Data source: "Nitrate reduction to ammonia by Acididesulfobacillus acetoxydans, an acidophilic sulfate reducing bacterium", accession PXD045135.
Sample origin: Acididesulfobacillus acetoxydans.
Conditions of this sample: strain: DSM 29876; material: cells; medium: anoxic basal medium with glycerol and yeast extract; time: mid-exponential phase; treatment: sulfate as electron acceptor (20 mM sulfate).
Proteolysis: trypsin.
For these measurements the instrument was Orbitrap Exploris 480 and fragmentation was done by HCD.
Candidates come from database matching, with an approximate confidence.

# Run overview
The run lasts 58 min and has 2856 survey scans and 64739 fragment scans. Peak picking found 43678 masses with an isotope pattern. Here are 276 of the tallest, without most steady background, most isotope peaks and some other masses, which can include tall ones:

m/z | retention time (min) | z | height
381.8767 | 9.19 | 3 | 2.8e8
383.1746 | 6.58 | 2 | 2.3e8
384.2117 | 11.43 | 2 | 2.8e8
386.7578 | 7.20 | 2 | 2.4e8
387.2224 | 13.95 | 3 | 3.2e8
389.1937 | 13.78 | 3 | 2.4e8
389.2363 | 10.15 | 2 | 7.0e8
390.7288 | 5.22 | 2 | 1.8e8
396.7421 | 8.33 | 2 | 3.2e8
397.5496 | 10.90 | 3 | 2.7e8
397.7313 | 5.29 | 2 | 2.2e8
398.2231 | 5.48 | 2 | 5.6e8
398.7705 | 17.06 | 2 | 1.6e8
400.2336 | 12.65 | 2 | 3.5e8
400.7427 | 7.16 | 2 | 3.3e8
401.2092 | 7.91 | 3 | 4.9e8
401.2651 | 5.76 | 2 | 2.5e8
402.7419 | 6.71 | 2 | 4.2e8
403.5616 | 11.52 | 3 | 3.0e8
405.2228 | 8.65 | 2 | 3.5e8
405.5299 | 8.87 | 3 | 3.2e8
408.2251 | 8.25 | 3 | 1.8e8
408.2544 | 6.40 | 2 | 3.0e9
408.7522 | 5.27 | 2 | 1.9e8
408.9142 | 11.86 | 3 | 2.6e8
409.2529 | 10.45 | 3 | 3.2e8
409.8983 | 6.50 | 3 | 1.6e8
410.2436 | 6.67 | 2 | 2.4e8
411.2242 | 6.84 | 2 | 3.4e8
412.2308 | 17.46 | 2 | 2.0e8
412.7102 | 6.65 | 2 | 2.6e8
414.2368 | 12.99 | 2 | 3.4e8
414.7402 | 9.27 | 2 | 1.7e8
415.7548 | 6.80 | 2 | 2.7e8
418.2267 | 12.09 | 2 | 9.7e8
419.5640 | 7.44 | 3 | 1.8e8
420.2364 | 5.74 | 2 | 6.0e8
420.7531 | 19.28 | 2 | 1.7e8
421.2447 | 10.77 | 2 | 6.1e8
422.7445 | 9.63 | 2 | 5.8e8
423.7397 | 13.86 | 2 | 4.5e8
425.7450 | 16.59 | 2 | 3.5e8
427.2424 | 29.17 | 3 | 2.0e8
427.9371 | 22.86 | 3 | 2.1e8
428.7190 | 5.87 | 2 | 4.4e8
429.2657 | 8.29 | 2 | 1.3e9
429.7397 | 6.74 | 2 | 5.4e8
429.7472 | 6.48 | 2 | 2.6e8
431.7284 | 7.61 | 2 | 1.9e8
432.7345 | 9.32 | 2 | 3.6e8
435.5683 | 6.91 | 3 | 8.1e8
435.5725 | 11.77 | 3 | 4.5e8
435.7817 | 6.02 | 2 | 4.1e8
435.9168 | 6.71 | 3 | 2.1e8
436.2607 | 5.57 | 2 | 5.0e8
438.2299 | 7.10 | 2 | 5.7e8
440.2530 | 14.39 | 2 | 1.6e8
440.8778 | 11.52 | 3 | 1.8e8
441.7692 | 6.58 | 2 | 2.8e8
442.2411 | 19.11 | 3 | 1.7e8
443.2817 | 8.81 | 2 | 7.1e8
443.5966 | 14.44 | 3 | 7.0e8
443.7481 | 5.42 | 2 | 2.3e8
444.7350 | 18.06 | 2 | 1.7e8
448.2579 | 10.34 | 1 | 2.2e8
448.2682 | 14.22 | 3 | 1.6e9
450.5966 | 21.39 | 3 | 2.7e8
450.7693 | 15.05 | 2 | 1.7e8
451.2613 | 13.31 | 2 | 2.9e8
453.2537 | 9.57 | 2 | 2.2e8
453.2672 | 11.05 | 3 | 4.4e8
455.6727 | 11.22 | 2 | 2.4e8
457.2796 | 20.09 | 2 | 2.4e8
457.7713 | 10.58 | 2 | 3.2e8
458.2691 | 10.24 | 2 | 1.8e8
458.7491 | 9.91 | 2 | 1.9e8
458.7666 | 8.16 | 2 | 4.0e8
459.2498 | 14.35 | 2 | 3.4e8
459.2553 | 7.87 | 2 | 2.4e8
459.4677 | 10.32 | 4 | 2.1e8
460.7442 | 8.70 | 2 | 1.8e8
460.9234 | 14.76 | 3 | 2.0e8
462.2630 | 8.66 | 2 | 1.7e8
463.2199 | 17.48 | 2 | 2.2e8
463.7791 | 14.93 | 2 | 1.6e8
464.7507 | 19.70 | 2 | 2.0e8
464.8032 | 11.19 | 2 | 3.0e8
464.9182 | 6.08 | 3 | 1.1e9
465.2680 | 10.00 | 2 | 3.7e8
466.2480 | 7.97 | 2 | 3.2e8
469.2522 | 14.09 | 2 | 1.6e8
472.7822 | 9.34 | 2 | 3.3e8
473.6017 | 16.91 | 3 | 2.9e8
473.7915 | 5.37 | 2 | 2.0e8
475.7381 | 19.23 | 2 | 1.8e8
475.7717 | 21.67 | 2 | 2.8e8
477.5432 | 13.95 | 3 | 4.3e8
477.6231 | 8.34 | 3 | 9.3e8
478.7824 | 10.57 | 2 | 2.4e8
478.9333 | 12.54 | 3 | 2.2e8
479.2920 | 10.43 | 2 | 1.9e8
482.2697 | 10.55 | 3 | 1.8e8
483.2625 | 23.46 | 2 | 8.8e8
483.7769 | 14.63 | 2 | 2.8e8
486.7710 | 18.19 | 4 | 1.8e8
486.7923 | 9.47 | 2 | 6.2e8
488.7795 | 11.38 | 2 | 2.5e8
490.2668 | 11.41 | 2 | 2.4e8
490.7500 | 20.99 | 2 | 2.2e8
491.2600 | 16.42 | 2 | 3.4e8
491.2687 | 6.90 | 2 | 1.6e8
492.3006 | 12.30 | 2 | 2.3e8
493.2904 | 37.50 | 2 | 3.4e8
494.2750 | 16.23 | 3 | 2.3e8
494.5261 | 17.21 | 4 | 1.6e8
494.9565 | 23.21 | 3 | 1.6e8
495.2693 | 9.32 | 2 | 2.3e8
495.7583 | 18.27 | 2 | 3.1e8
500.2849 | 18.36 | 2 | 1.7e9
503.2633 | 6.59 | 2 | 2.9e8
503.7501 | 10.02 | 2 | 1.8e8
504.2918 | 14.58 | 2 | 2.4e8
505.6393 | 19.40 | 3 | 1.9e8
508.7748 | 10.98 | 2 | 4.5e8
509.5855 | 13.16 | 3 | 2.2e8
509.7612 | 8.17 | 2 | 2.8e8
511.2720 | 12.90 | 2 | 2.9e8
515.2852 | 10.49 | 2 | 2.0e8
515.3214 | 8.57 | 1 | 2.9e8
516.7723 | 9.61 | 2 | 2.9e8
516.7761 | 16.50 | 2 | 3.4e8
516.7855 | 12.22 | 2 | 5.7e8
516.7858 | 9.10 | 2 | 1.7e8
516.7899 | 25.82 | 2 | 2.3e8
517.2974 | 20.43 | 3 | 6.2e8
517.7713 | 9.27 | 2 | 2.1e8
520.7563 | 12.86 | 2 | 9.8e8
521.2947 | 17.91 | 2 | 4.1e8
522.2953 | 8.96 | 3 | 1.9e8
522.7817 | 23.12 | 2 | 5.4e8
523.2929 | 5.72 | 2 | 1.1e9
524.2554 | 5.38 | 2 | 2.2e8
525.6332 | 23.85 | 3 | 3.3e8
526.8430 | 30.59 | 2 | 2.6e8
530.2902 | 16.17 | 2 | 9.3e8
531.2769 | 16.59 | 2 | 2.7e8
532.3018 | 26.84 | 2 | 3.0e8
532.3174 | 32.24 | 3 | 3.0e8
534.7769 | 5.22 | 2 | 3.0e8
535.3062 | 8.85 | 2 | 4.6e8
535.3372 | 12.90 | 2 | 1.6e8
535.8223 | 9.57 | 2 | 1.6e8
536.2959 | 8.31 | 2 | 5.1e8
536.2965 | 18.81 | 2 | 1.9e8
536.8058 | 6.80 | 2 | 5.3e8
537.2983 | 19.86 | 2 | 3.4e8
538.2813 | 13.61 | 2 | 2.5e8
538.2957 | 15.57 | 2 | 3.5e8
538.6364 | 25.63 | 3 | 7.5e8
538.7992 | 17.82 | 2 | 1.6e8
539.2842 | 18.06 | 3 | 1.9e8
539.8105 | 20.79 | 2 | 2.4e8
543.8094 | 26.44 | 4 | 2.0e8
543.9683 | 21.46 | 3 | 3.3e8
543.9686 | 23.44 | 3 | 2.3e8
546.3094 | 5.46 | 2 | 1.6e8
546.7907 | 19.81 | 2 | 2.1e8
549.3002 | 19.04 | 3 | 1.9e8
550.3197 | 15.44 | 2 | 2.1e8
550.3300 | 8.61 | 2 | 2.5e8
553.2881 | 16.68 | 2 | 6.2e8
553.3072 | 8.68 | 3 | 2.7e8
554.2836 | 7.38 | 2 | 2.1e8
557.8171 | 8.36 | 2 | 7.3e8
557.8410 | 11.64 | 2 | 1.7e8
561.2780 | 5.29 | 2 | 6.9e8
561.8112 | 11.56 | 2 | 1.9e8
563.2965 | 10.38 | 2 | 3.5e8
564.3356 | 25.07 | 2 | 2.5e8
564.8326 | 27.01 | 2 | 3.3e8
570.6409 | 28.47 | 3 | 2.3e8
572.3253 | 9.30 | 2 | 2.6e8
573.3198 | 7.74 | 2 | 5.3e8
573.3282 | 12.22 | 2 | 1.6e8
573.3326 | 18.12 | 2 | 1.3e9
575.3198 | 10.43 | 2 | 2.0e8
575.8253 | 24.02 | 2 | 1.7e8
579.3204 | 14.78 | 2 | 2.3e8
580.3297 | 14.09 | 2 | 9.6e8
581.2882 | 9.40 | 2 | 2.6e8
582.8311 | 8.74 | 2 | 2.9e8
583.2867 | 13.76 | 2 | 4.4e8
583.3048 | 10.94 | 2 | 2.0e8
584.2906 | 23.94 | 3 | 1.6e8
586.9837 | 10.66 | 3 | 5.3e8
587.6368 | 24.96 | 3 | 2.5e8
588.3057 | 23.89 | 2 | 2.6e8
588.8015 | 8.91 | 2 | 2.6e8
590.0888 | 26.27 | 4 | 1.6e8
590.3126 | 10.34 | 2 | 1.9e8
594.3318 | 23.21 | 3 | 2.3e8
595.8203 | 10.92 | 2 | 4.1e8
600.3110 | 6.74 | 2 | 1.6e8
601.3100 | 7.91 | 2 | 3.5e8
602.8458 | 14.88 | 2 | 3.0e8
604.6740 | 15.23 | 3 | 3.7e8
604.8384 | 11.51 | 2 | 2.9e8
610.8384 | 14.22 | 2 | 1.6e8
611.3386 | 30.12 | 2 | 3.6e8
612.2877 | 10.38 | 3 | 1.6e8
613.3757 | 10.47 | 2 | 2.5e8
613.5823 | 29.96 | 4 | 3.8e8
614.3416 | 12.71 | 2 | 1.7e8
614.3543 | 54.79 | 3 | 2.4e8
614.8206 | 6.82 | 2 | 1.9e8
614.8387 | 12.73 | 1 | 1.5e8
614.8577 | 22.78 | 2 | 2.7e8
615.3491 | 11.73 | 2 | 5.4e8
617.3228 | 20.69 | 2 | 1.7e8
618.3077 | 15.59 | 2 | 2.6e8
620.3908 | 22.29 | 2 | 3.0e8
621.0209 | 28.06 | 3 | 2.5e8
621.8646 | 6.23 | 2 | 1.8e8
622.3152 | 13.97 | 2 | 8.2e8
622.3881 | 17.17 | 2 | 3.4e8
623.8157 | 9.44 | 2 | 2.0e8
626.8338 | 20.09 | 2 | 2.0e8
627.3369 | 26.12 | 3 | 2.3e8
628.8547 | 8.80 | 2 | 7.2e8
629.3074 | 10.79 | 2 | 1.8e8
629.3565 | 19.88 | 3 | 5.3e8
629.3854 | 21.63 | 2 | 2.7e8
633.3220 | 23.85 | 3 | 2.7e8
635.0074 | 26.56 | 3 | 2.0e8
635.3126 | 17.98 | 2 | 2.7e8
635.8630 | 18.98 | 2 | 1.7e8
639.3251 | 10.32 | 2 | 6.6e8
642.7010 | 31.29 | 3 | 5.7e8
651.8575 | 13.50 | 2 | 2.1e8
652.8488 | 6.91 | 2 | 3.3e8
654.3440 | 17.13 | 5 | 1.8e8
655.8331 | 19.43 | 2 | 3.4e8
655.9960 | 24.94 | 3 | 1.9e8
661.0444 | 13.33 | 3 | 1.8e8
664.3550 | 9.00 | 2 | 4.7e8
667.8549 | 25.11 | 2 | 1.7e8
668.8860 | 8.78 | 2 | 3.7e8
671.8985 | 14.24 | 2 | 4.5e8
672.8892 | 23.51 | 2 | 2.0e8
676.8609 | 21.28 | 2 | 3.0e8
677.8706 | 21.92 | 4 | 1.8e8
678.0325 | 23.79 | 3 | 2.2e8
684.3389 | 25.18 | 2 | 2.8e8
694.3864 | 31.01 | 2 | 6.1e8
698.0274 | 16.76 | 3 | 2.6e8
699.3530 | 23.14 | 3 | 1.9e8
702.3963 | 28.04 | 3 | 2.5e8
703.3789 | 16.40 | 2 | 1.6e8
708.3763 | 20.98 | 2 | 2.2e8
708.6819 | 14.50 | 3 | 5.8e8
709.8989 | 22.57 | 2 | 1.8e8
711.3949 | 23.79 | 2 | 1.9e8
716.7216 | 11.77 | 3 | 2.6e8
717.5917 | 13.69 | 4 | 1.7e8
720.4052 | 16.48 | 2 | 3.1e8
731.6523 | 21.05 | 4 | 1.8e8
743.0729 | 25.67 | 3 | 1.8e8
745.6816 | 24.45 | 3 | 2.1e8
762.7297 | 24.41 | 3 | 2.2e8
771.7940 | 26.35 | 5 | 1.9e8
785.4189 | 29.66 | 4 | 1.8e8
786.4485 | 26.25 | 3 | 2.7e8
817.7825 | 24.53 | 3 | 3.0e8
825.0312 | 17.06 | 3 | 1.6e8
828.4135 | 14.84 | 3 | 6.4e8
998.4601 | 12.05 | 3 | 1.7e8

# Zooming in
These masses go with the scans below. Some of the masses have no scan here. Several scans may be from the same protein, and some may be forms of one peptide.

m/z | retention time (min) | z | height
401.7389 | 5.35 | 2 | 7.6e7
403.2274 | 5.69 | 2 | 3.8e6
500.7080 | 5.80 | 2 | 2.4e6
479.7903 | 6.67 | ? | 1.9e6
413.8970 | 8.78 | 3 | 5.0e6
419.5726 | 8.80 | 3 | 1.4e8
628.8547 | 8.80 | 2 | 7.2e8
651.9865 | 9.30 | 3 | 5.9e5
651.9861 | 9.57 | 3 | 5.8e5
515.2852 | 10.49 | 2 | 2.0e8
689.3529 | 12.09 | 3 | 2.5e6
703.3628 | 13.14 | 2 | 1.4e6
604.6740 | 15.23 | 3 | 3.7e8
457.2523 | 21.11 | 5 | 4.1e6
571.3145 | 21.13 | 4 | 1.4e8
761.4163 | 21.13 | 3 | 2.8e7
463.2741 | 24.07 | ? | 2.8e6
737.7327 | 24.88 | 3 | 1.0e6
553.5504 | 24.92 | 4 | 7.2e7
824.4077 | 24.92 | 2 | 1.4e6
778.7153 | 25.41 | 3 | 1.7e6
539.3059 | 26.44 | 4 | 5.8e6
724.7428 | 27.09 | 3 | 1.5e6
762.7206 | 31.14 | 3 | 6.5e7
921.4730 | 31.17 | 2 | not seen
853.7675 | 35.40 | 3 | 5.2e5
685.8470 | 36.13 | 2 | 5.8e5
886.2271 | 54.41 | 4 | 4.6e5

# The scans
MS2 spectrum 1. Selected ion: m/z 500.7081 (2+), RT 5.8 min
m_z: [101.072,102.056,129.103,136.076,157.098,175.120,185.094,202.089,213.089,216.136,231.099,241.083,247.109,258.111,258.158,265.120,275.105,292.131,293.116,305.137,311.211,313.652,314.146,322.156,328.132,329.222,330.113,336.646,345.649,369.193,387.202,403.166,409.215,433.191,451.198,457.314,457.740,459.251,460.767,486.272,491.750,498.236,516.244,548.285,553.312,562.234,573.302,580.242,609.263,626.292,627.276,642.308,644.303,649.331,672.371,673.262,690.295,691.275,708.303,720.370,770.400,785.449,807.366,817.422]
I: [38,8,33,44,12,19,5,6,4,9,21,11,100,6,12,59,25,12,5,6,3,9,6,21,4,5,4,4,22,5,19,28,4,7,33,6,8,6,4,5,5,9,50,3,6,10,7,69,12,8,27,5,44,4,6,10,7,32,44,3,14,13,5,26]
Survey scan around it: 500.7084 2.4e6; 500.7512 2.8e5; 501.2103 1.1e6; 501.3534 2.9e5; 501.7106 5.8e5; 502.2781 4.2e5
Ions assigned: {"580.242": "y4", "265.120": "a2", "516.244": "y4-CH4SO", "708.303": "y5", "136.076": "Imm-Y", "644.303": "y5-CH4SO", "101.072": "Imm-Q", "451.198": "y3", "691.275": "y5-NH3", "403.166": "b3-H2O", "275.105": "b2-H2O", "345.649": "y5-H2O(2+)", "322.156": "y2", "175.120": "y1", "387.202": "y3-CH4SO", "258.158": "y2-CH4SO", "292.131": "internal-YQ", "562.234": "y4-H2O", "102.056": "a1", "433.191": "y3-H2O", "690.295": "y5-H2O", "258.111": "internal-QE", "293.116": "b2", "807.366": "y6-CH4SO"}
Matches:
1. EYQEEM[+15.9949]R (firm)
Protein: ATP synthase subunit b (atpF, A0A8S0X330)

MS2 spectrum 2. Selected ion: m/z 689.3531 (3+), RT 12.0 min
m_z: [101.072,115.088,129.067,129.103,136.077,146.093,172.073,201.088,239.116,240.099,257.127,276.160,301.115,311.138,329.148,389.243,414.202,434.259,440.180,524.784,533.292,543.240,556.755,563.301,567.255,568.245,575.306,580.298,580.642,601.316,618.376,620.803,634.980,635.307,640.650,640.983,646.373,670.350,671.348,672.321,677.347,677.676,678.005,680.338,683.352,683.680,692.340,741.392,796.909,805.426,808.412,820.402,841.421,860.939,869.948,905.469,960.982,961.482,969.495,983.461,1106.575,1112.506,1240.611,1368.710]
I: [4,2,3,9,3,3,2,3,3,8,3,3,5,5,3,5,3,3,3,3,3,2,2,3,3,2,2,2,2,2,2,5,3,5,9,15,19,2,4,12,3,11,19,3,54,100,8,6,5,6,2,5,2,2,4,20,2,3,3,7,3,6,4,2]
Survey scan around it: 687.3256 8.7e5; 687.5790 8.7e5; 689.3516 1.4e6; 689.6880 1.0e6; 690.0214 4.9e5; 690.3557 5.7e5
Ions assigned: {"683.680": "precursor-NH3(3+)", "683.352": "precursor-H2O(3+)", "905.469": "y14(2+)", "129.103": "y1-H2O", "240.099": "b2-NH3", "692.340": "y5", "983.461": "y7", "1112.506": "y8", "805.426": "y12(2+)", "741.392": "y11(2+)", "820.402": "y6", "620.803": "y9(2+)", "796.909": "y12-NH3(2+)", "311.138": "b3-NH3", "869.948": "y13(2+)", "1240.611": "y9", "101.072": "a1", "680.338": "b6-H2O", "961.482": "y15-NH3(2+) M+1", "434.259": "y3", "257.127": "b2", "329.148": "internal-QAE", "563.301": "y4", "533.292": "b9-H2O(2+)", "239.116": "b2-H2O", "567.255": "b5-H2O", "136.077": "Imm-Y", "969.495": "y15(2+)", "440.180": "b4-NH3", "201.088": "internal-AE", "568.245": "b5-NH3", "960.982": "y15-NH3(2+)", "556.755": "y8(2+)", "580.298": "y13(3+)", "860.939": "y13-H2O(2+)", "1368.710": "y10"}
Matches:
1. QQAEQIKKEYQEEMRK (firm)
Protein: ATP synthase subunit b (atpF, A0A8S0X330)

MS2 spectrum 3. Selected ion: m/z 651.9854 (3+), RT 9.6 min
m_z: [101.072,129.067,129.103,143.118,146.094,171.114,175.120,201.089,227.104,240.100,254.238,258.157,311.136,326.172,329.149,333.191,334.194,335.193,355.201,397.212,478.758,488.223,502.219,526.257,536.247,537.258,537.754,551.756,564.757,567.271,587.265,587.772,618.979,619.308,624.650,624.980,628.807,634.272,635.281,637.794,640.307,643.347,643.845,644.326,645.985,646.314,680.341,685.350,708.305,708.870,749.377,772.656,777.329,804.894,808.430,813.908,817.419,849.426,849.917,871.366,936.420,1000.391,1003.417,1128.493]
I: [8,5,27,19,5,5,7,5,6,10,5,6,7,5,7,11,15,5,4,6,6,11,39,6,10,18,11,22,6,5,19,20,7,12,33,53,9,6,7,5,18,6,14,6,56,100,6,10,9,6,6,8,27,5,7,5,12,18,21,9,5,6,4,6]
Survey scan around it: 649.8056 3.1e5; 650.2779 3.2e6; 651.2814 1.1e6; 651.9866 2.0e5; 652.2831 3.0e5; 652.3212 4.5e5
Relative to scan 2, this peptide measures about 112.10 Da lighter. Shifted by that mass, divided by the ion's charge: scan 2's y6 to 708.305 (y5 here), y7 to 871.366 (y6 here), y9 to 1128.493 (y8 here), y9(2+) to 564.757 (y8(2+) here), y11(2+) to 685.350 (y10(2+) here).
Ions assigned: {"646.314": "precursor-NH3(3+)", "645.985": "precursor-H2O(3+)", "849.426": "y13(2+)", "817.419": "y13-CH4SO(2+)", "240.100": "b2-NH3", "685.350": "y10(2+)", "871.366": "y6", "708.305": "y5", "628.807": "y9(2+)", "101.072": "a1", "808.430": "b7-H2O", "175.120": "y1", "329.149": "internal-QAE", "311.136": "b3-NH3", "1128.493": "y8", "680.341": "b6-H2O", "564.757": "y8(2+)", "258.157": "y2-CH4SO", "749.377": "y11(2+)", "813.908": "y12(2+)", "804.894": "y12-H2O(2+)"}
Matches:
1. QQAEQIKKEYQEEM[+15.9949]R (firm)
Protein: ATP synthase subunit b (atpF, A0A8S0X330)

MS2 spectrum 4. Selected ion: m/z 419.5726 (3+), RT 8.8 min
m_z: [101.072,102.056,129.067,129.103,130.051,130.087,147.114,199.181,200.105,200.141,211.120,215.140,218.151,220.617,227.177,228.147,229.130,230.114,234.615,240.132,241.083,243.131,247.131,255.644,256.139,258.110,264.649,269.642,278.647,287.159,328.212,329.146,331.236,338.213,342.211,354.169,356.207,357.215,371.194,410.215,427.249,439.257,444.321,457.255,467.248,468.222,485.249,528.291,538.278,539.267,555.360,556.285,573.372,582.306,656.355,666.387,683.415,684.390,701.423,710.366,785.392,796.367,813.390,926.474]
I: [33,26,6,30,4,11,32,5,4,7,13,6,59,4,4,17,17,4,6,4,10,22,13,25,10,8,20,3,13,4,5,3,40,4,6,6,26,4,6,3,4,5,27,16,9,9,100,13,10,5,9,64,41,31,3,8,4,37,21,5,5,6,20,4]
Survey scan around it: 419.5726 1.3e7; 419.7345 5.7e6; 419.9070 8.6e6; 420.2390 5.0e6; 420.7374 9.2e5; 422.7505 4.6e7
Ions assigned: {"485.249": "b4", "556.285": "b5", "218.151": "y2", "331.236": "y3", "684.390": "y6-NH3", "101.072": "Imm-Q", "147.114": "y1", "129.103": "y1-H2O", "444.321": "y4", "102.056": "Imm-E", "356.207": "b3", "243.131": "b4(2+)", "701.423": "y6", "813.390": "b7", "228.147": "b2", "457.255": "a4", "528.291": "a5", "278.647": "b5(2+)", "211.120": "b2-NH3", "130.087": "y1-NH3", "538.278": "b5-H2O", "468.222": "b4-NH3", "258.110": "internal-QE", "200.141": "y2-H2O", "234.615": "b4-NH3(2+)", "796.367": "b7-NH3", "342.211": "y6-H2O(2+)", "371.194": "internal-QEI", "199.181": "internal-II-CO", "785.392": "a7", "328.212": "a3", "926.474": "b8", "683.415": "y6-H2O", "230.114": "internal-QE-CO", "200.105": "internal-AQ", "227.177": "internal-II", "329.146": "internal-QEA", "269.642": "b5-H2O(2+)"}
Matches:
1. ARQEAQEIIAK (firm)
Protein: ATP synthase subunit b (atpF, A0A8S0X330)

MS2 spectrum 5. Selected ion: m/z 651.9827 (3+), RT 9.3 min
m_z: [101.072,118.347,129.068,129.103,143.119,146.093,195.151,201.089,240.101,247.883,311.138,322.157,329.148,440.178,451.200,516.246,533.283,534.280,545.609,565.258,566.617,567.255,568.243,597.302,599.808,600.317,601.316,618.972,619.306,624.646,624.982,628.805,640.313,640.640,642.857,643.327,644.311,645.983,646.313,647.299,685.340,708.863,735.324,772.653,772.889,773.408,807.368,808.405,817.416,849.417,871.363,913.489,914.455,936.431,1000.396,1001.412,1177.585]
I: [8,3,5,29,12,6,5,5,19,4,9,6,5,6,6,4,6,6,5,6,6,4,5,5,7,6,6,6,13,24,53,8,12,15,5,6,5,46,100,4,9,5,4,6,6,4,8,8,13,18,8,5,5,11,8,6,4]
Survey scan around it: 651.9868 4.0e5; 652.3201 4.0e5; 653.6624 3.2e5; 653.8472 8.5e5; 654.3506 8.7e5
The same precursor as scan 3 and at about the same time. The peaks in common include that scan's y6, y9(2+), y10(2+) and y13(2+).
Ions assigned: {"646.313": "precursor-NH3(3+)", "645.983": "precursor-H2O(3+)", "240.101": "b2-NH3", "849.417": "y13(2+)", "817.416": "y13-CH4SO(2+)", "685.340": "y10(2+)", "311.138": "b3-NH3", "101.072": "a1", "628.805": "y9(2+)", "1000.396": "y7", "871.363": "y6", "807.368": "y6-CH4SO", "440.178": "b4-NH3", "566.617": "y13(3+)", "322.157": "y2", "451.200": "y3", "329.148": "internal-QAE", "568.243": "b5-NH3", "201.089": "internal-AE", "516.246": "y4-CH4SO", "567.255": "b5-H2O"}
Matches:
1. QQAEQIKKEYQEEM[+15.9949]R (good)
Protein: ATP synthase subunit b (atpF, A0A8S0X330)

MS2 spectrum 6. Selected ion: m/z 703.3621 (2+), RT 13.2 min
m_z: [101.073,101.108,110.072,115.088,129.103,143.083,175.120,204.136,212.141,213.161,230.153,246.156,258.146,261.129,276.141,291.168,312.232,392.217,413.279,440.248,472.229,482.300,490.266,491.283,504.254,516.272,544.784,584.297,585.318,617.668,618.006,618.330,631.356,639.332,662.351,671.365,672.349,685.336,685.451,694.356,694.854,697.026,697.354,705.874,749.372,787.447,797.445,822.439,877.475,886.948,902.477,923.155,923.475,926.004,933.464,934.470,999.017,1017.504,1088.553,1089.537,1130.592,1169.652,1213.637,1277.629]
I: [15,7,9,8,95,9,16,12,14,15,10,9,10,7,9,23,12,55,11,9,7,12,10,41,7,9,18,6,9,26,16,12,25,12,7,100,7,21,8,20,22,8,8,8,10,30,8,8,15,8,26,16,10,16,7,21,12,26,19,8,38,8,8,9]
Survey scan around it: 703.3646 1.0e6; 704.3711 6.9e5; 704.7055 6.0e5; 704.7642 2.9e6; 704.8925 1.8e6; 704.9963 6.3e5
Ions assigned: {"671.365": "precursor-CH4SO(2+)", "1130.592": "y11", "787.447": "y8", "902.477": "y9", "1017.504": "y10", "631.356": "y6", "694.854": "precursor-NH3(2+)", "694.356": "precursor-H2O(2+)", "175.120": "y1", "212.141": "b2-CH4SO", "276.141": "b2", "1277.629": "y12", "101.108": "a1", "504.254": "b4"}
Matches:
1. KM[+15.9949]IDDGVATNLGR (firm)
Protein: Bacterial extracellular solute-binding protein (DEACI_1310, A0A8S0XVX2)

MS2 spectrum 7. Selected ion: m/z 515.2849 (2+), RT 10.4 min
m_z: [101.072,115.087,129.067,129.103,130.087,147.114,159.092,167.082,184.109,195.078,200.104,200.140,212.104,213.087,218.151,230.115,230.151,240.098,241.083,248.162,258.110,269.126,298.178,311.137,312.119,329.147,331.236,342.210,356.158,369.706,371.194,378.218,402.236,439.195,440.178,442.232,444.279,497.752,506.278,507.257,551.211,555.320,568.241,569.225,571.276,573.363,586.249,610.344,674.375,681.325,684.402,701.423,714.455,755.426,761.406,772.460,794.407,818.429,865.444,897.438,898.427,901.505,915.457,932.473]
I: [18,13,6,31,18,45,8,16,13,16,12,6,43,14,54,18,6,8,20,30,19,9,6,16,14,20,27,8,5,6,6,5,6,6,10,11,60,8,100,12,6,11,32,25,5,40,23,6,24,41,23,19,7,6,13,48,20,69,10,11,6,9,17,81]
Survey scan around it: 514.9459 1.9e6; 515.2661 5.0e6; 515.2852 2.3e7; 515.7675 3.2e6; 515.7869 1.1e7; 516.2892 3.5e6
Against scan 4, the neutral mass is about 227.14 Da lighter. Shared peaks include that scan's y1, y2, y3 and y6. Moved by the same mass: that scan's b4 to 258.110 (b2 here), b5 to 329.147 (b3 here), b7 to 586.249 (b5 here).
Ions assigned: {"506.278": "precursor-H2O(2+)", "218.151": "y2", "772.460": "y7", "147.114": "y1", "681.325": "b6-H2O", "573.363": "y5", "568.241": "b5-H2O", "129.103": "y1-H2O", "331.236": "y3", "569.225": "b5-NH3", "684.402": "y6-NH3", "586.249": "b5", "241.083": "b2-NH3", "329.147": "b3", "794.407": "b7-H2O", "701.423": "y6", "258.110": "b2", "101.072": "a1", "130.087": "y1-NH3", "230.115": "a2", "311.137": "b3-H2O", "312.119": "b3-NH3", "200.104": "internal-AQ", "442.232": "internal-AQEI", "865.444": "b8-H2O", "440.178": "b4-NH3", "901.505": "y8", "240.098": "b2-H2O", "342.210": "y6-H2O(2+)", "200.140": "y2-H2O", "439.195": "b4-H2O", "371.194": "internal-QEI", "378.218": "y7-NH3(2+)"}
Matches:
1. QEAQEIIAK (firm)
Protein: ATP synthase subunit b (atpF, A0A8S0X330)

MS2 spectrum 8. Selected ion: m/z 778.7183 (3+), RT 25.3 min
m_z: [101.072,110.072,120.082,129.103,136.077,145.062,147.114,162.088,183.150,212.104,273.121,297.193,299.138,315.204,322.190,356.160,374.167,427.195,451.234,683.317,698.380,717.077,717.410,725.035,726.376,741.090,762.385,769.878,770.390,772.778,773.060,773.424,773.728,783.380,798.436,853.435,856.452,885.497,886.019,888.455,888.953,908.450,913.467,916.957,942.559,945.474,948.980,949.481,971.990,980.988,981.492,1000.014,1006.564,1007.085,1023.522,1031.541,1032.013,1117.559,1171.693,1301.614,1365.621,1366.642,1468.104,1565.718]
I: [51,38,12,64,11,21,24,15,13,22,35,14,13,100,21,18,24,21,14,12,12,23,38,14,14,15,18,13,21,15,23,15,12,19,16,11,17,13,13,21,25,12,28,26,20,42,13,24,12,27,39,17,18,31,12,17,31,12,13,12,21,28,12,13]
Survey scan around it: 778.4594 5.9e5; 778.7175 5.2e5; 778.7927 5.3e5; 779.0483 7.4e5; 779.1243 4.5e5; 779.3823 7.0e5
Ions assigned: {"315.204": "y3", "129.103": "y1-H2O", "101.072": "Imm-Q", "945.474": "y18(2+)", "981.492": "y19(2+) M+1", "110.072": "Imm-H", "273.121": "b3", "913.467": "y18-CH4SO(2+)", "980.988": "y19(2+)", "916.957": "y17(2+)", "888.953": "y16(2+) M+1", "374.167": "b4", "147.114": "y1", "212.104": "internal-GGP", "145.062": "b2", "888.455": "y16(2+)", "1365.621": "y12", "427.195": "b5-H2O", "783.380": "y14(2+)", "356.160": "b4-H2O", "762.385": "y8", "856.452": "y16-CH4SO(2+)", "297.193": "y3-H2O", "120.082": "Imm-F", "971.990": "y19-H2O(2+)", "908.450": "y17-NH3(2+)", "683.317": "y12(2+)"}
Matches:
1. SGQTAGGPITVTFW[+31.9898]HSM[+15.9949]GGVPAK (good)
Protein: Bacterial extracellular solute-binding protein (DEACI_1310, A0A8S0XVX2)

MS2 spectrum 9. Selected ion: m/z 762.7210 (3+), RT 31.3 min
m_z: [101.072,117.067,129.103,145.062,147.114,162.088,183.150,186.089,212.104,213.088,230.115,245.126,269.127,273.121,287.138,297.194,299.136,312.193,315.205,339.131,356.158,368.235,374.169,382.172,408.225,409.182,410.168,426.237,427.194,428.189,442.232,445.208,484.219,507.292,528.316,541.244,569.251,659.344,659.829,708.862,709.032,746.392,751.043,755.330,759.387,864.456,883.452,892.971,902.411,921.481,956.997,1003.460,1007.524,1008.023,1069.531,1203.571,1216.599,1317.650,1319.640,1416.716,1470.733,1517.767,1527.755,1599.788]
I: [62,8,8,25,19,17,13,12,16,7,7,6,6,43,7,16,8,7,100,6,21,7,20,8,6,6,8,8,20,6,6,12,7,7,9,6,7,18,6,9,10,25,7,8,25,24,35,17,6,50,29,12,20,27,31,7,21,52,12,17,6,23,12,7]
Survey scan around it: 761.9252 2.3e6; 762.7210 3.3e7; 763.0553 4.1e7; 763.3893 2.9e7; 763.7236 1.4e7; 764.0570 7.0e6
Relative to scan 8, the neutral mass is about 47.99 Da lighter. Shared peaks include that scan's b2, b3, b4, y1 and y3. Shifted by that mass, divided by the ion's charge: scan 8's y12 to 1317.650, y14(2+) to 759.387, y16(2+) to 864.456, y17(2+) to 892.971, y18(2+) to 921.481.
Ions assigned: {"315.205": "y3", "101.072": "Imm-Q", "1317.650": "y12", "921.481": "y18(2+)", "273.121": "b3", "883.452": "y9", "1069.531": "y10", "956.997": "y19(2+)", "1008.023": "y20(2+) M+1", "759.387": "y14(2+)", "145.062": "b2", "746.392": "y8", "864.456": "y16(2+)", "1517.767": "y14", "1216.599": "y11", "356.158": "b4-H2O", "374.169": "b4", "1007.524": "y20(2+)", "427.194": "b5-H2O", "147.114": "y1", "892.971": "y17(2+)", "1416.716": "y13", "212.104": "internal-GGP", "297.194": "y3-H2O", "445.208": "b5", "186.089": "internal-GQ", "528.316": "y6", "708.862": "y13(2+)", "129.103": "y1-H2O", "117.067": "a2", "230.115": "internal-QT", "484.219": "b6-H2O", "312.193": "internal-PIT", "287.138": "internal-GQT", "269.127": "internal-GQT-H2O", "541.244": "b7-H2O", "442.232": "y9(2+)", "245.126": "a3"}
Matches:
1. SGQTAGGPITVTFWHSMGGVPAK (firm)
Protein: Bacterial extracellular solute-binding protein (DEACI_1310, A0A8S0XVX2)

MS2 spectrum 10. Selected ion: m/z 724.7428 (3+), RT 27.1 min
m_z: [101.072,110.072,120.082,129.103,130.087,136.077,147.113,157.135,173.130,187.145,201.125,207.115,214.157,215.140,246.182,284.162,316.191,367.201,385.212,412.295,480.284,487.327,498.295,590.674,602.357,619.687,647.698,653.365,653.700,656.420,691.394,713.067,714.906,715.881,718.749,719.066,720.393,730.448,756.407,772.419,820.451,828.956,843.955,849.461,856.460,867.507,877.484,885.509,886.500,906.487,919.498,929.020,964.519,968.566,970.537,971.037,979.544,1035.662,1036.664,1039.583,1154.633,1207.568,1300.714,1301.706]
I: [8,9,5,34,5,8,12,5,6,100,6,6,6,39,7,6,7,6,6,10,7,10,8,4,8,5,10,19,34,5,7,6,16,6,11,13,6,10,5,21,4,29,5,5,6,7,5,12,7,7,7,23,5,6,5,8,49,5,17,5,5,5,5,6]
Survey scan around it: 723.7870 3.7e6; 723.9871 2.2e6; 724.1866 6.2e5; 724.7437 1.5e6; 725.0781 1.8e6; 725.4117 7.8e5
Ions assigned: {"187.145": "a2", "979.544": "y17(2+)", "215.140": "b2", "129.103": "y1-H2O", "828.956": "y14(2+)", "929.020": "y16(2+)", "772.419": "y13(2+)", "653.365": "b12(2+)", "714.906": "y12(2+)", "719.066": "precursor-NH3(3+)", "147.113": "y1", "885.509": "y15(2+)", "718.749": "precursor-H2O(3+)", "730.448": "y6", "487.327": "y4", "110.072": "Imm-H", "602.357": "y5", "971.037": "y17-NH3(2+)", "101.072": "Imm-Q", "498.295": "b5-H2O", "867.507": "y7", "246.182": "y2", "316.191": "b3", "173.130": "internal-SL-CO", "385.212": "b4-H2O", "201.125": "internal-SL", "968.566": "y8", "120.082": "Imm-F", "130.087": "y1-NH3", "1039.583": "y9", "619.687": "y16(3+)", "1300.714": "y11", "970.537": "y17-H2O(2+)", "820.451": "y14-NH3(2+)"}
Matches:
1. TLTSLIDKFNATHKDIQVK (firm)
Protein: Bacterial extracellular solute-binding protein (DEACI_1310, A0A8S0XVX2)

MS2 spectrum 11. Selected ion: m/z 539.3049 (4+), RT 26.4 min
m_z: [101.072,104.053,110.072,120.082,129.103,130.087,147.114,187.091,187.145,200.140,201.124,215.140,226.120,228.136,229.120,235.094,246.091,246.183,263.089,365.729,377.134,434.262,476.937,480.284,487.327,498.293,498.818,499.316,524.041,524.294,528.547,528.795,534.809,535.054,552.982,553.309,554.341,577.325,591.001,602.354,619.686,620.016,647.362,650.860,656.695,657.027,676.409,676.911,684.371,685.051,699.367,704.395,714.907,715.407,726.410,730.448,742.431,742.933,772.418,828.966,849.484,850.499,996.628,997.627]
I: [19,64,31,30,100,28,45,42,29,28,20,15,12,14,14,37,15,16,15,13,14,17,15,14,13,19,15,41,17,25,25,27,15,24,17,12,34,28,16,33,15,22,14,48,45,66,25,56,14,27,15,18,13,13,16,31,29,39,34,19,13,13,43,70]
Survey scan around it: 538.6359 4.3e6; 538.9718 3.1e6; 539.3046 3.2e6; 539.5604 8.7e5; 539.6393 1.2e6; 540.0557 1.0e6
Ions assigned: {"129.103": "y1-H2O", "650.860": "y11(2+)", "147.114": "y1", "772.418": "y13(2+)", "602.354": "y5", "110.072": "Imm-H", "730.448": "y6", "120.082": "Imm-F", "187.145": "a2", "130.087": "y1-NH3", "577.325": "y10(2+)", "685.051": "y18(3+)", "535.054": "precursor-NH3(4+)", "620.016": "y16(3+) M+1", "498.293": "b5", "101.072": "Imm-Q", "828.966": "y14(2+)", "552.982": "y14(3+)", "434.262": "y7(2+)", "246.183": "y2", "726.410": "b7", "534.809": "precursor-H2O(4+)", "619.686": "y16(3+)", "476.937": "y12(3+)", "215.140": "b2", "480.284": "b5-H2O", "647.362": "y17(3+)", "715.407": "y12(2+) M+1", "714.907": "y12(2+)", "487.327": "y4", "365.729": "y6(2+)"}
Matches:
1. TLT[-18.0106]SLIDKFNATHKDIQVK (tentative)
2. TLTS[-18.0106]LIDKFNATHKDIQVK (speculative)
Positional isomers that this scan does not fully resolve.
Protein: Bacterial extracellular solute-binding protein (DEACI_1310, A0A8S0XVX2)

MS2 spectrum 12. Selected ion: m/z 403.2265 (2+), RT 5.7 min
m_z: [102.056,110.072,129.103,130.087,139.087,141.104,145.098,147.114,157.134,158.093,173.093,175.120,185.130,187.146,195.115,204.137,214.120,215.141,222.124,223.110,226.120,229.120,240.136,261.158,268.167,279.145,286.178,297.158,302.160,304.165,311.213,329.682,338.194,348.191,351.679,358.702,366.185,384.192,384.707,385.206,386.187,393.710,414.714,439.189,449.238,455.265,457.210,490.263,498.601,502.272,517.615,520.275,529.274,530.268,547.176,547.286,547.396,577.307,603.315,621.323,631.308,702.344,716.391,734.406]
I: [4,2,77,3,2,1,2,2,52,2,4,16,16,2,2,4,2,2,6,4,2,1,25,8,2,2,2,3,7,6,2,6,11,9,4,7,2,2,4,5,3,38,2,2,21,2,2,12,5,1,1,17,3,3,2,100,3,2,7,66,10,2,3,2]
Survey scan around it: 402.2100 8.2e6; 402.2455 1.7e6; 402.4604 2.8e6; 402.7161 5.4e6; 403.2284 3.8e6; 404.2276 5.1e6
Ions assigned: {"129.103": "y1-H2O", "621.323": "y7", "157.134": "a2", "449.238": "y5", "520.275": "y6", "185.130": "b2", "348.191": "y4", "261.158": "y3", "302.160": "y7-H2O(2+)", "603.315": "y7-H2O", "358.702": "y8-H2O(2+)", "204.137": "y2", "130.087": "y1-NH3", "716.391": "y8-H2O", "734.406": "y8", "268.167": "b3-H2O", "286.178": "b3", "147.114": "y1"}
Matches:
1. ALTATSGGK (firm)
Protein: Bacterial extracellular solute-binding protein (DEACI_1310, A0A8S0XVX2)

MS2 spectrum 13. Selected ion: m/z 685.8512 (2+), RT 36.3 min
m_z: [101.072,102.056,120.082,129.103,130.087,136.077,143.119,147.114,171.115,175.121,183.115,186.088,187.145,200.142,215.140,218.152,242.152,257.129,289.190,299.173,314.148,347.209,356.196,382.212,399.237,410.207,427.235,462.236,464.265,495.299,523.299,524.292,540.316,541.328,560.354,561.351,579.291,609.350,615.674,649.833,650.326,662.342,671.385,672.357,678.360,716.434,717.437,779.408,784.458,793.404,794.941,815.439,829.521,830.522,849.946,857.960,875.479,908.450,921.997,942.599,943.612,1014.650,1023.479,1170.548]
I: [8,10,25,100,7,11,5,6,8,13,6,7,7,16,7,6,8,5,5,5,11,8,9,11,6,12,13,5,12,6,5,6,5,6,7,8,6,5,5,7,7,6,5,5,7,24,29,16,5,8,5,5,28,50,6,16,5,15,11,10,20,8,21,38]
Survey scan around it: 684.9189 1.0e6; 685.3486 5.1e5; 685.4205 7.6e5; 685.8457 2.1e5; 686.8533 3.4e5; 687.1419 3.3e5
Ions assigned: no assignments
Matches: unidentified
Seems to contain ions of: AKFDETVDAAFR, 2+, precursor 685.34. Ions: y1 175.121, b3 347.209, b4 462.236, y4 464.265, y5 579.291, y6 678.360, y7 779.408, y8 908.450, y9 1023.479, y10 1170.548

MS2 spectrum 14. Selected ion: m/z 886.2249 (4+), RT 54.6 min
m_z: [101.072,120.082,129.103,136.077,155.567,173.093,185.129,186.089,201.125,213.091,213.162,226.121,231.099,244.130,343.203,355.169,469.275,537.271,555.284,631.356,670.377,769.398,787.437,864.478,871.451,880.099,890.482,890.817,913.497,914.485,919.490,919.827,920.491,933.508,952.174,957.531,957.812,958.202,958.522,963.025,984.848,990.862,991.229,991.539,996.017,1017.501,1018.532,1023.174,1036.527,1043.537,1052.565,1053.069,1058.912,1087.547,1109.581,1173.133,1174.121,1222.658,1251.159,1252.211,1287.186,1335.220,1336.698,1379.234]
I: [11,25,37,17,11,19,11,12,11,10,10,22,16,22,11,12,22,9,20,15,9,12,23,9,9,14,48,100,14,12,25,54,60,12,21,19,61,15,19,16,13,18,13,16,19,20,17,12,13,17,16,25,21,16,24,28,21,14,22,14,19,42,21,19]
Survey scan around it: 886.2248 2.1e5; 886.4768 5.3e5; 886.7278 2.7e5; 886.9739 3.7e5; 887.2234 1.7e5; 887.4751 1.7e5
Compared with scan 6, the neutral mass is about 2136.16 Da heavier. The peaks in common include that scan's y6, y8 and y10.
Ions assigned: {"890.817": "y24(3+) M+1", "919.827": "y25(3+) M+1", "890.482": "y24(3+)", "1335.220": "y24(2+)", "1173.133": "y20(2+)", "1053.069": "y18(2+) M+1", "919.490": "y25(3+)", "787.437": "y8", "244.130": "b3", "226.121": "b3-H2O", "555.284": "b6-H2O", "1017.501": "y10", "996.017": "y17(2+)", "1052.565": "y18(2+)", "631.356": "y6", "1222.658": "y21(2+)", "101.072": "Imm-Q"}
Matches:
1. AATESLVNSPAGVQILTWWKKMIDDGVATNLGR (good)
Protein: Bacterial extracellular solute-binding protein (DEACI_1310, A0A8S0XVX2)

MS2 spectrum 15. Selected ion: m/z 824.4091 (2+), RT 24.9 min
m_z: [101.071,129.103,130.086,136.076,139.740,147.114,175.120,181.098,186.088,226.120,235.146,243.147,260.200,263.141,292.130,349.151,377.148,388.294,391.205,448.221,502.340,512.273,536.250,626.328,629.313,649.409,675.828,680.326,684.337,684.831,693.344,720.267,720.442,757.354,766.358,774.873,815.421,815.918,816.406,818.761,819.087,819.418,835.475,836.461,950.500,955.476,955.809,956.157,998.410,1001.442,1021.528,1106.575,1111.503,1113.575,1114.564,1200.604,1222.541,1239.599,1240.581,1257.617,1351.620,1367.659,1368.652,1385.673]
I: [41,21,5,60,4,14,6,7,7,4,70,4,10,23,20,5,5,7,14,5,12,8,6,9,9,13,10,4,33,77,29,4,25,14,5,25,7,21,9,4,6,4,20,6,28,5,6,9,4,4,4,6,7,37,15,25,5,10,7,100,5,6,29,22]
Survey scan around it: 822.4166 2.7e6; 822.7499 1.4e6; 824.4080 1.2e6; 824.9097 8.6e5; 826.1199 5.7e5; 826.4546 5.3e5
Ions assigned: {"1257.617": "y11", "684.831": "y12-NH3(2+)", "235.146": "a2", "136.076": "Imm-Y", "101.071": "Imm-Q", "1113.575": "y9", "684.337": "y12-H2O(2+)", "1368.652": "y12-NH3", "693.344": "y12(2+)", "950.500": "y8", "774.873": "y13(2+)", "1200.604": "y10", "720.442": "y6", "263.141": "b2", "1385.673": "y12", "129.103": "y1-H2O", "835.475": "y7", "292.130": "internal-YQ", "147.114": "y1", "391.205": "b3", "649.409": "y5", "502.340": "y4", "1239.599": "y11-H2O", "260.200": "y2", "629.313": "y11(2+)", "186.088": "internal-QG", "1240.581": "y11-NH3", "388.294": "y3", "1367.659": "y12-H2O", "130.086": "y1-NH3", "349.151": "internal-YQG", "448.221": "b4", "766.358": "y13-NH3(2+)", "243.147": "internal-NK"}
Matches:
1. VYQGSYDDAFNKLK (firm)
Protein: Bacterial extracellular solute-binding protein (DEACI_1310, A0A8S0XVX2)

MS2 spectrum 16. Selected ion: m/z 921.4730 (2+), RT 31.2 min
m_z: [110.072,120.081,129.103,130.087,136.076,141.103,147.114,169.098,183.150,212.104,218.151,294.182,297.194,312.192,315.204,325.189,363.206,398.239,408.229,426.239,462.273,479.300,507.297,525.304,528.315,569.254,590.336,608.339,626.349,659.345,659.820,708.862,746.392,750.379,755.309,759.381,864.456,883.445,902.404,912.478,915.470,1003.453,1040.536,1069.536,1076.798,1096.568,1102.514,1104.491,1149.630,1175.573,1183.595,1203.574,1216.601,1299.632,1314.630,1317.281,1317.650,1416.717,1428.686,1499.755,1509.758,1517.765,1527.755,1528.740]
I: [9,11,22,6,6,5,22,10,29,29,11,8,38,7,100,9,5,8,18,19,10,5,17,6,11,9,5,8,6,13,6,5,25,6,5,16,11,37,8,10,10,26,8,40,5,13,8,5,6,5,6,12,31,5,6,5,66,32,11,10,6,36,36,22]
Relative to scan 9, this peptide measures about 444.21 Da lighter. The peaks in common include that scan's y10, y11, y12, y13, y13(2+), y14, y14(2+) and y16(2+).
Ions assigned: {"315.204": "y3", "1317.650": "y12", "1069.536": "y10", "297.194": "y3-H2O", "883.445": "y9", "1527.755": "b15", "1517.765": "y14", "1416.717": "y13", "1216.601": "y11", "212.104": "b3", "746.392": "y8", "147.114": "y1", "129.103": "y1-H2O", "426.239": "b5", "408.229": "b5-H2O", "507.297": "b6-H2O", "759.381": "y14(2+)", "1096.568": "b10", "218.151": "y2", "528.315": "y6", "1428.686": "b14", "864.456": "y16(2+)", "120.081": "Imm-F", "169.098": "internal-PA", "1499.755": "y14-H2O", "912.478": "precursor-H2O(2+)", "325.189": "b4", "110.072": "Imm-H", "608.339": "b7-H2O", "398.239": "a5", "294.182": "internal-PIT-H2O", "312.192": "internal-PIT", "1183.595": "b11", "1314.630": "b12", "626.349": "b7", "1509.758": "b15-H2O", "525.304": "b6", "130.087": "y1-NH3", "750.379": "y14-H2O(2+)", "141.103": "internal-PA-CO", "1299.632": "y12-H2O", "708.862": "y13(2+)"}
Matches:
1. GGPITVTFWHSMGGVPAK (firm)
Protein: Bacterial extracellular solute-binding protein (DEACI_1310, A0A8S0XVX2)

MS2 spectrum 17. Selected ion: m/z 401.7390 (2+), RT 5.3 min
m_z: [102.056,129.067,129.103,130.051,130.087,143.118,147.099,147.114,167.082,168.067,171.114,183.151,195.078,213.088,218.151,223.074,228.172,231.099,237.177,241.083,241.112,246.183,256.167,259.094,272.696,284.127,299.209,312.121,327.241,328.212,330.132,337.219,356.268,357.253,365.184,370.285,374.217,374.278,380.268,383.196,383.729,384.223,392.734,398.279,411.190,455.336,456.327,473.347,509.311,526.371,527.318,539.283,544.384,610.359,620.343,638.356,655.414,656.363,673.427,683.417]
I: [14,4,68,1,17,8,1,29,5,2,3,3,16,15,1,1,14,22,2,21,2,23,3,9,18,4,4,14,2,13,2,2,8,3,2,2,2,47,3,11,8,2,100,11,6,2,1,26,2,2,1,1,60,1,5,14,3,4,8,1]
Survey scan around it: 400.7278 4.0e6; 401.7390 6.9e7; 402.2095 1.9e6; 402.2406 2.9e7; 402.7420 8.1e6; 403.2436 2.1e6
Ions assigned: {"392.734": "precursor-H2O(2+)", "129.103": "y1-H2O", "544.384": "y5", "374.278": "y3", "147.114": "y1", "473.347": "y4", "246.183": "y2", "231.099": "a2", "241.083": "b2-H2O", "272.696": "y5(2+)", "130.087": "y1-NH3", "638.356": "b6-H2O", "102.056": "a1", "228.172": "y2-H2O", "312.121": "b3-H2O", "328.212": "y6-H2O(2+)", "398.279": "internal-AVKV", "259.094": "b2", "673.427": "y6", "356.268": "y3-H2O", "143.118": "internal-AV-CO", "411.190": "b4-H2O", "299.209": "internal-AVK", "656.363": "b6", "655.414": "y6-H2O", "171.114": "internal-AV", "357.253": "y3-NH3", "330.132": "b3", "327.241": "internal-VKV", "455.336": "y4-H2O", "337.219": "y6(2+)", "237.177": "y4(2+)", "539.283": "b5-H2O"}
Matches:
1. EEAVKVK (firm)
Protein: ATP synthase subunit b (atpF, A0A8S0X330)

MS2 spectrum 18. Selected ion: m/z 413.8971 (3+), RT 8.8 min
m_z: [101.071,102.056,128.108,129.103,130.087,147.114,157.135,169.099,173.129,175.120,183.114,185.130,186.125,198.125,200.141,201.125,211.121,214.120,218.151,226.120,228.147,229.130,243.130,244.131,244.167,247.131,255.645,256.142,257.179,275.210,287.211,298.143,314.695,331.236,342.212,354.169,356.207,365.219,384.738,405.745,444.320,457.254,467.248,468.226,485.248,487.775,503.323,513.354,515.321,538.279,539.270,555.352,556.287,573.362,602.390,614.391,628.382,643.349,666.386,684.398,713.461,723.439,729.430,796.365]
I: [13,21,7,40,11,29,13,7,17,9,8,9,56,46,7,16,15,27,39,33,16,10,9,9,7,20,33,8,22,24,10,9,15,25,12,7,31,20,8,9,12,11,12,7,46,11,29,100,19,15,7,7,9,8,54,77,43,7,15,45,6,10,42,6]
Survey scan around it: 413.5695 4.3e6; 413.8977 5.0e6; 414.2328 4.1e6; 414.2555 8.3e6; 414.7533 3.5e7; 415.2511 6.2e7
Relative to scan 4, this peptide measures about 17.03 Da lighter. The peaks in common include that scan's b3, b4, b4(2+), b5, y1, y2, y3 and y4. Moved by the same mass: scan 4's b7 to 796.365, y6 to 684.398.
Ions assigned: {"485.248": "b4", "684.398": "y6", "129.103": "y1-H2O", "218.151": "y2", "356.207": "b3", "147.114": "y1", "331.236": "y3", "102.056": "Imm-E", "201.125": "y2-NH3", "228.147": "b2", "666.386": "y6-H2O", "211.121": "b2-NH3", "538.279": "b5-H2O", "101.071": "Imm-Q", "444.320": "y4", "457.254": "a4", "130.087": "y1-NH3", "556.287": "b5", "243.130": "b4(2+)", "573.362": "y5", "354.169": "internal-Q[-17.0265]EI", "555.352": "y5-H2O", "200.141": "y2-H2O", "468.226": "b4-NH3", "796.365": "b7"}
Matches:
1. ARQEAQ[-17.0265]EIIAK (good)
Protein: ATP synthase subunit b (atpF, A0A8S0X330)

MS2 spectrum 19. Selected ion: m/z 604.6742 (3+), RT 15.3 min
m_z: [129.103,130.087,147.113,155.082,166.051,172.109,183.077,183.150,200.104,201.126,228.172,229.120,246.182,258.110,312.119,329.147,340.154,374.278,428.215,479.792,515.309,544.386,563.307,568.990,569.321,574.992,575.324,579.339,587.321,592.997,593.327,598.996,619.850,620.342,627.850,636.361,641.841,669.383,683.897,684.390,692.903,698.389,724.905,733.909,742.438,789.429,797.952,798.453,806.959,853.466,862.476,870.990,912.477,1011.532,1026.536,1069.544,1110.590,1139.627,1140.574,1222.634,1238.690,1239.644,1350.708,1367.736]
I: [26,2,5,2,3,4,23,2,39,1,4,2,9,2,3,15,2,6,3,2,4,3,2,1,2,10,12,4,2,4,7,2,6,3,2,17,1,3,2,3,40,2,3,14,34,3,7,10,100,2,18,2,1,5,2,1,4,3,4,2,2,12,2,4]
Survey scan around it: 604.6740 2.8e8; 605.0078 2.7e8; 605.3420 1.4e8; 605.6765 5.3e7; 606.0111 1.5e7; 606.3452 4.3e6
Compared with scan 17, this peptide measures about 1009.54 Da heavier. Recurring here: scan 17's y1, y2, y3 and y5.
Ions assigned: {"806.959": "y14(2+)", "692.903": "y12(2+)", "200.104": "b2", "742.438": "y13(2+)", "129.103": "y1-H2O", "183.077": "b2-NH3", "862.476": "y15-NH3(2+)", "636.361": "y11(2+)", "329.147": "b3", "798.453": "y14-NH3(2+)", "246.182": "y2", "797.952": "y14-H2O(2+)", "374.278": "y3", "147.113": "y1", "579.339": "y10(2+)", "515.309": "y9(2+)", "228.172": "y2-H2O", "172.109": "a2", "312.119": "b3-NH3", "428.215": "b4", "684.390": "y12-NH3(2+)", "544.386": "y5", "258.110": "internal-QE", "683.897": "y12-H2O(2+)", "479.792": "y8(2+)", "627.850": "y11-NH3(2+)", "229.120": "internal-EV", "870.990": "y15(2+)", "130.087": "y1-NH3", "598.996": "precursor-NH3(3+)", "201.126": "internal-EV-CO"}
Matches:
1. AQEVLNQAREEAVKVK (firm)
Protein: ATP synthase subunit b (atpF, A0A8S0X330)

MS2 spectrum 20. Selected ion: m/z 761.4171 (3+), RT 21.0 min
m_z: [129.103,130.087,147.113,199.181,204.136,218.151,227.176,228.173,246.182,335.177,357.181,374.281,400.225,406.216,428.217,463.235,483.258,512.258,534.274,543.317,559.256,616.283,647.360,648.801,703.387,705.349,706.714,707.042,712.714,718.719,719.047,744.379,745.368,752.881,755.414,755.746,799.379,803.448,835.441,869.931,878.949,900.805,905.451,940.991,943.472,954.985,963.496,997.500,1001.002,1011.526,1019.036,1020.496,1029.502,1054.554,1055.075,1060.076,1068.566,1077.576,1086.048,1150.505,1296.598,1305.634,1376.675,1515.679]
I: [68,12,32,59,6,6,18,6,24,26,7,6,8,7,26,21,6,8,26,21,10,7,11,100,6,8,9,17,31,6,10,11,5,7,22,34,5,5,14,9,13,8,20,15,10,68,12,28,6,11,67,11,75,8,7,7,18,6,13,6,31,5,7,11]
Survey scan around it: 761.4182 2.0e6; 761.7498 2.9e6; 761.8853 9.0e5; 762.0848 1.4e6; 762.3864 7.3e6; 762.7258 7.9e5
Compared with scan 19, this peptide measures about 470.23 Da heavier. Recurring here: scan 19's y1, y2 and y3. Moved by the same mass: that scan's b3 to 799.379 (b8 here).
Ions assigned: {"129.103": "y1-H2O", "954.985": "b18(2+)", "1019.036": "b19(2+)", "755.746": "precursor-NH3(3+)", "147.113": "y1", "428.217": "internal-AQEV", "246.182": "y2", "755.414": "precursor-H2O(3+)", "905.451": "b17(2+)", "1068.566": "b20(2+)", "130.087": "y1-NH3", "1011.526": "b10", "869.931": "b16(2+)", "357.181": "internal-QEV", "228.173": "y2-H2O", "374.281": "y3", "799.379": "b8"}
Matches:
1. AGGERAQEVLNQAREEAVKVK (good)
Protein: ATP synthase subunit b (atpF, A0A8S0X330)

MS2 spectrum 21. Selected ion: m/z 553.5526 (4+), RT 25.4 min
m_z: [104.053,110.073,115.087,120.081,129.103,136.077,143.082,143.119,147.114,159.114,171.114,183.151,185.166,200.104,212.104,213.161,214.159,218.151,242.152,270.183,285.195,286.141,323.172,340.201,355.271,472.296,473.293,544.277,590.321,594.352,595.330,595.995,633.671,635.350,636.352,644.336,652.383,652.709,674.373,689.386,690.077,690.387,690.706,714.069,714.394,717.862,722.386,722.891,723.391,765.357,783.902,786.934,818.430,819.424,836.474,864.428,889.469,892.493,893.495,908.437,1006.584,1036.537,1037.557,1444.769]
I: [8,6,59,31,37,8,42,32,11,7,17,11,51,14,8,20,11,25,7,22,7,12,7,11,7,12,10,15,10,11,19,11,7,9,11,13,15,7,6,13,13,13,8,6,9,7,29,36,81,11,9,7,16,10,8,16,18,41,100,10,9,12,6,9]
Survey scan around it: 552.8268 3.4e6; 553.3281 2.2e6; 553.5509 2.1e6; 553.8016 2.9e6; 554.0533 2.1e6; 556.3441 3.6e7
Ions assigned: {"115.087": "a2", "143.082": "b2", "892.493": "y16(2+)", "129.103": "y1-H2O", "722.891": "y13(2+)", "120.081": "Imm-F", "218.151": "y2", "595.330": "y16(3+)", "889.469": "y8", "818.430": "y7", "200.104": "b3", "689.386": "y6", "286.141": "internal-GLD", "1036.537": "y9", "147.114": "y1", "340.201": "internal-PNK", "590.321": "y5", "1444.769": "y13", "633.671": "y17(3+)", "242.152": "internal-AGL", "786.934": "y14(2+)", "674.373": "y12(2+)"}
Matches:
1. AAGLDPNKPPLTFAEVEKDAK (firm)
Protein: Bacterial extracellular solute-binding protein (DEACI_1310, A0A8S0XVX2)

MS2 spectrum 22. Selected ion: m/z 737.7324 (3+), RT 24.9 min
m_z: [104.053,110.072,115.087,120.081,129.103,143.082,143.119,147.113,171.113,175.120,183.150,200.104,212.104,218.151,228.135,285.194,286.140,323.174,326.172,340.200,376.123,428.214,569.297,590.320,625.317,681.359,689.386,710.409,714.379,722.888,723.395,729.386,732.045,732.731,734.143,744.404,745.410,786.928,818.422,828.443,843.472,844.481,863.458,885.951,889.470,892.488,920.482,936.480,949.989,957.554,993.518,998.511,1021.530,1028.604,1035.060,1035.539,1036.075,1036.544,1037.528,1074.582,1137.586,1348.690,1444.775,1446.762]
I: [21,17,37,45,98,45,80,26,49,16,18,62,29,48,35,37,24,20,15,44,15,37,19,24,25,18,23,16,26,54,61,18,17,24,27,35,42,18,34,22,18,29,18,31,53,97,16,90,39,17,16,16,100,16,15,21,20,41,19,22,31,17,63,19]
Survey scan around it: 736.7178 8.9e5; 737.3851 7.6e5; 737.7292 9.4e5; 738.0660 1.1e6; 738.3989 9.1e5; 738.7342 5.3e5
Same neutral mass as scan 21, in a different charge state. Recurring here: that scan's y6, y7, y8, y9, y13, y13(2+), y14(2+) and y16(2+).
Ions assigned: {"129.103": "y1-H2O", "892.488": "y16(2+)", "143.119": "internal-GL-CO", "1444.775": "y13", "200.104": "b3", "723.395": "y13(2+) M+1", "722.888": "y13(2+)", "889.470": "y8", "171.113": "internal-GL", "218.151": "y2", "143.082": "b2", "120.081": "Imm-F", "340.200": "internal-PNK", "1036.544": "y9", "949.989": "y17(2+)", "115.087": "a2", "428.214": "b5", "818.422": "y7", "1137.586": "y10", "212.104": "internal-PN", "714.379": "y13-NH3(2+)", "147.113": "y1", "590.320": "y5", "286.140": "internal-GLD", "689.386": "y6", "1074.582": "b11", "569.297": "y10(2+)", "786.928": "y14(2+)", "732.045": "precursor-NH3(3+)", "326.172": "internal-LDP", "1035.060": "y19(2+)"}
Matches:
1. AAGLDPNKPPLTFAEVEKDAK (firm)
Protein: Bacterial extracellular solute-binding protein (DEACI_1310, A0A8S0XVX2)

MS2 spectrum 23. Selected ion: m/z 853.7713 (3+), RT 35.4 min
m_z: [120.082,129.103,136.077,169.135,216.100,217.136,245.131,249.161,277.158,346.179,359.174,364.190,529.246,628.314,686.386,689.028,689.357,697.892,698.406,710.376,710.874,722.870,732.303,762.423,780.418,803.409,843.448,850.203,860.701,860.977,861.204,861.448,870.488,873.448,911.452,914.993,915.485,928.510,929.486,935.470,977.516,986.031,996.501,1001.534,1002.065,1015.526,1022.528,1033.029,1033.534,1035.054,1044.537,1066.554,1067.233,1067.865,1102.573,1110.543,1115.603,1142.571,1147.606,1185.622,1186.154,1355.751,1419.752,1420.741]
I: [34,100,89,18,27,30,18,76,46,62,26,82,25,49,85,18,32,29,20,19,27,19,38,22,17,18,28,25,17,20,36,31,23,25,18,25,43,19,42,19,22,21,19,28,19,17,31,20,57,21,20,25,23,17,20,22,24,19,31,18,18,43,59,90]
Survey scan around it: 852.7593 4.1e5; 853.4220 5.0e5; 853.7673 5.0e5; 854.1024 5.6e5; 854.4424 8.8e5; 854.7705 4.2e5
Ions assigned: {"129.103": "y1-H2O", "136.077": "Imm-Y", "364.190": "b3", "249.161": "a2", "346.179": "b3-H2O", "1419.752": "y11", "277.158": "b2", "1355.751": "y11-CH4SO", "120.082": "Imm-F", "710.874": "y11(2+) M+1", "359.174": "internal-PFN", "1110.543": "y8", "1033.029": "y17(2+)", "710.376": "y11(2+)", "803.409": "y13(2+)"}
Matches:
1. LYSMPFNTSVPVLYYNKTM[+15.9949]FK (good)
Protein: Bacterial extracellular solute-binding protein (DEACI_1310, A0A8S0XVX2)

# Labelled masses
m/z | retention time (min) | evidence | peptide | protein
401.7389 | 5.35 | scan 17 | EEAVKVK | atpF
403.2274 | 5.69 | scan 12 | ALTATSGGK | Bacterial extracellular solute-binding protein (A0A8S0XVX2)
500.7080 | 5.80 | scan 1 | EYQEEM[+15.9949]R | atpF
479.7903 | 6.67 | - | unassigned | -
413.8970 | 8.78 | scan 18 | ARQEAQ[-17.0265]EIIAK | atpF
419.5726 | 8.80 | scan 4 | ARQEAQEIIAK | atpF
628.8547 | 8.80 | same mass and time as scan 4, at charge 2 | ARQEAQEIIAK | atpF
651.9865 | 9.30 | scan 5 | QQAEQIKKEYQEEM[+15.9949]R | atpF
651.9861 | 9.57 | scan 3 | QQAEQIKKEYQEEM[+15.9949]R | atpF
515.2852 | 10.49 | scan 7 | QEAQEIIAK | atpF
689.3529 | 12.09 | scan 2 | QQAEQIKKEYQEEMRK | atpF
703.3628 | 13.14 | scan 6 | KM[+15.9949]IDDGVATNLGR | Bacterial extracellular solute-binding protein (A0A8S0XVX2)
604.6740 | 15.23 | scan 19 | AQEVLNQAREEAVKVK | atpF
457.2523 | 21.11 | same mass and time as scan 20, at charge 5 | AGGERAQEVLNQAREEAVKVK | atpF
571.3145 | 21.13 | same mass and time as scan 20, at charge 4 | AGGERAQEVLNQAREEAVKVK | atpF
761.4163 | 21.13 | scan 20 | AGGERAQEVLNQAREEAVKVK | atpF
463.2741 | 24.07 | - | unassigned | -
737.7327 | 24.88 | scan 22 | AAGLDPNKPPLTFAEVEKDAK | Bacterial extracellular solute-binding protein (A0A8S0XVX2)
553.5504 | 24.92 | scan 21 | AAGLDPNKPPLTFAEVEKDAK | Bacterial extracellular solute-binding protein (A0A8S0XVX2)
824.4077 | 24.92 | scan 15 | VYQGSYDDAFNKLK | Bacterial extracellular solute-binding protein (A0A8S0XVX2)
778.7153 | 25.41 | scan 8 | SGQTAGGPITVTFW[+31.9898]HSM[+15.9949]GGVPAK | Bacterial extracellular solute-binding protein (A0A8S0XVX2)
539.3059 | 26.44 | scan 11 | TLT[-18.0106]SLIDKFNATHKDIQVK (site uncertain) | Bacterial extracellular solute-binding protein (A0A8S0XVX2)
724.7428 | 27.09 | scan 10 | TLTSLIDKFNATHKDIQVK | Bacterial extracellular solute-binding protein (A0A8S0XVX2)
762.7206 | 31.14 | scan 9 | SGQTAGGPITVTFWHSMGGVPAK | Bacterial extracellular solute-binding protein (A0A8S0XVX2)
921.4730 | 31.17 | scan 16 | GGPITVTFWHSMGGVPAK | Bacterial extracellular solute-binding protein (A0A8S0XVX2)
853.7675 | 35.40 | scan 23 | LYSMPFNTSVPVLYYNKTM[+15.9949]FK | Bacterial extracellular solute-binding protein (A0A8S0XVX2)
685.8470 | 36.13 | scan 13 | unassigned | -
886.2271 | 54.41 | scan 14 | AATESLVNSPAGVQILTWWKKMIDDGVATNLGR | Bacterial extracellular solute-binding protein (A0A8S0XVX2)

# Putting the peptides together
- Scans 1, 2, 3, 4, 5, 7, 17, 18, 19 and 20: 8 peptides of ATP synthase subunit b (atpF, A0A8S0X330). These scans cover residues 54-80 and 84-104 of its 162 residues.
- Scans 6, 8, 9, 10, 11, 12, 14, 15, 16, 21, 22 and 23: 9 peptides of Bacterial extracellular solute-binding protein (DEACI_1310, A0A8S0XVX2). These scans cover residues 31-72, 74-87, 144-194 and 229-261 of its 450 residues.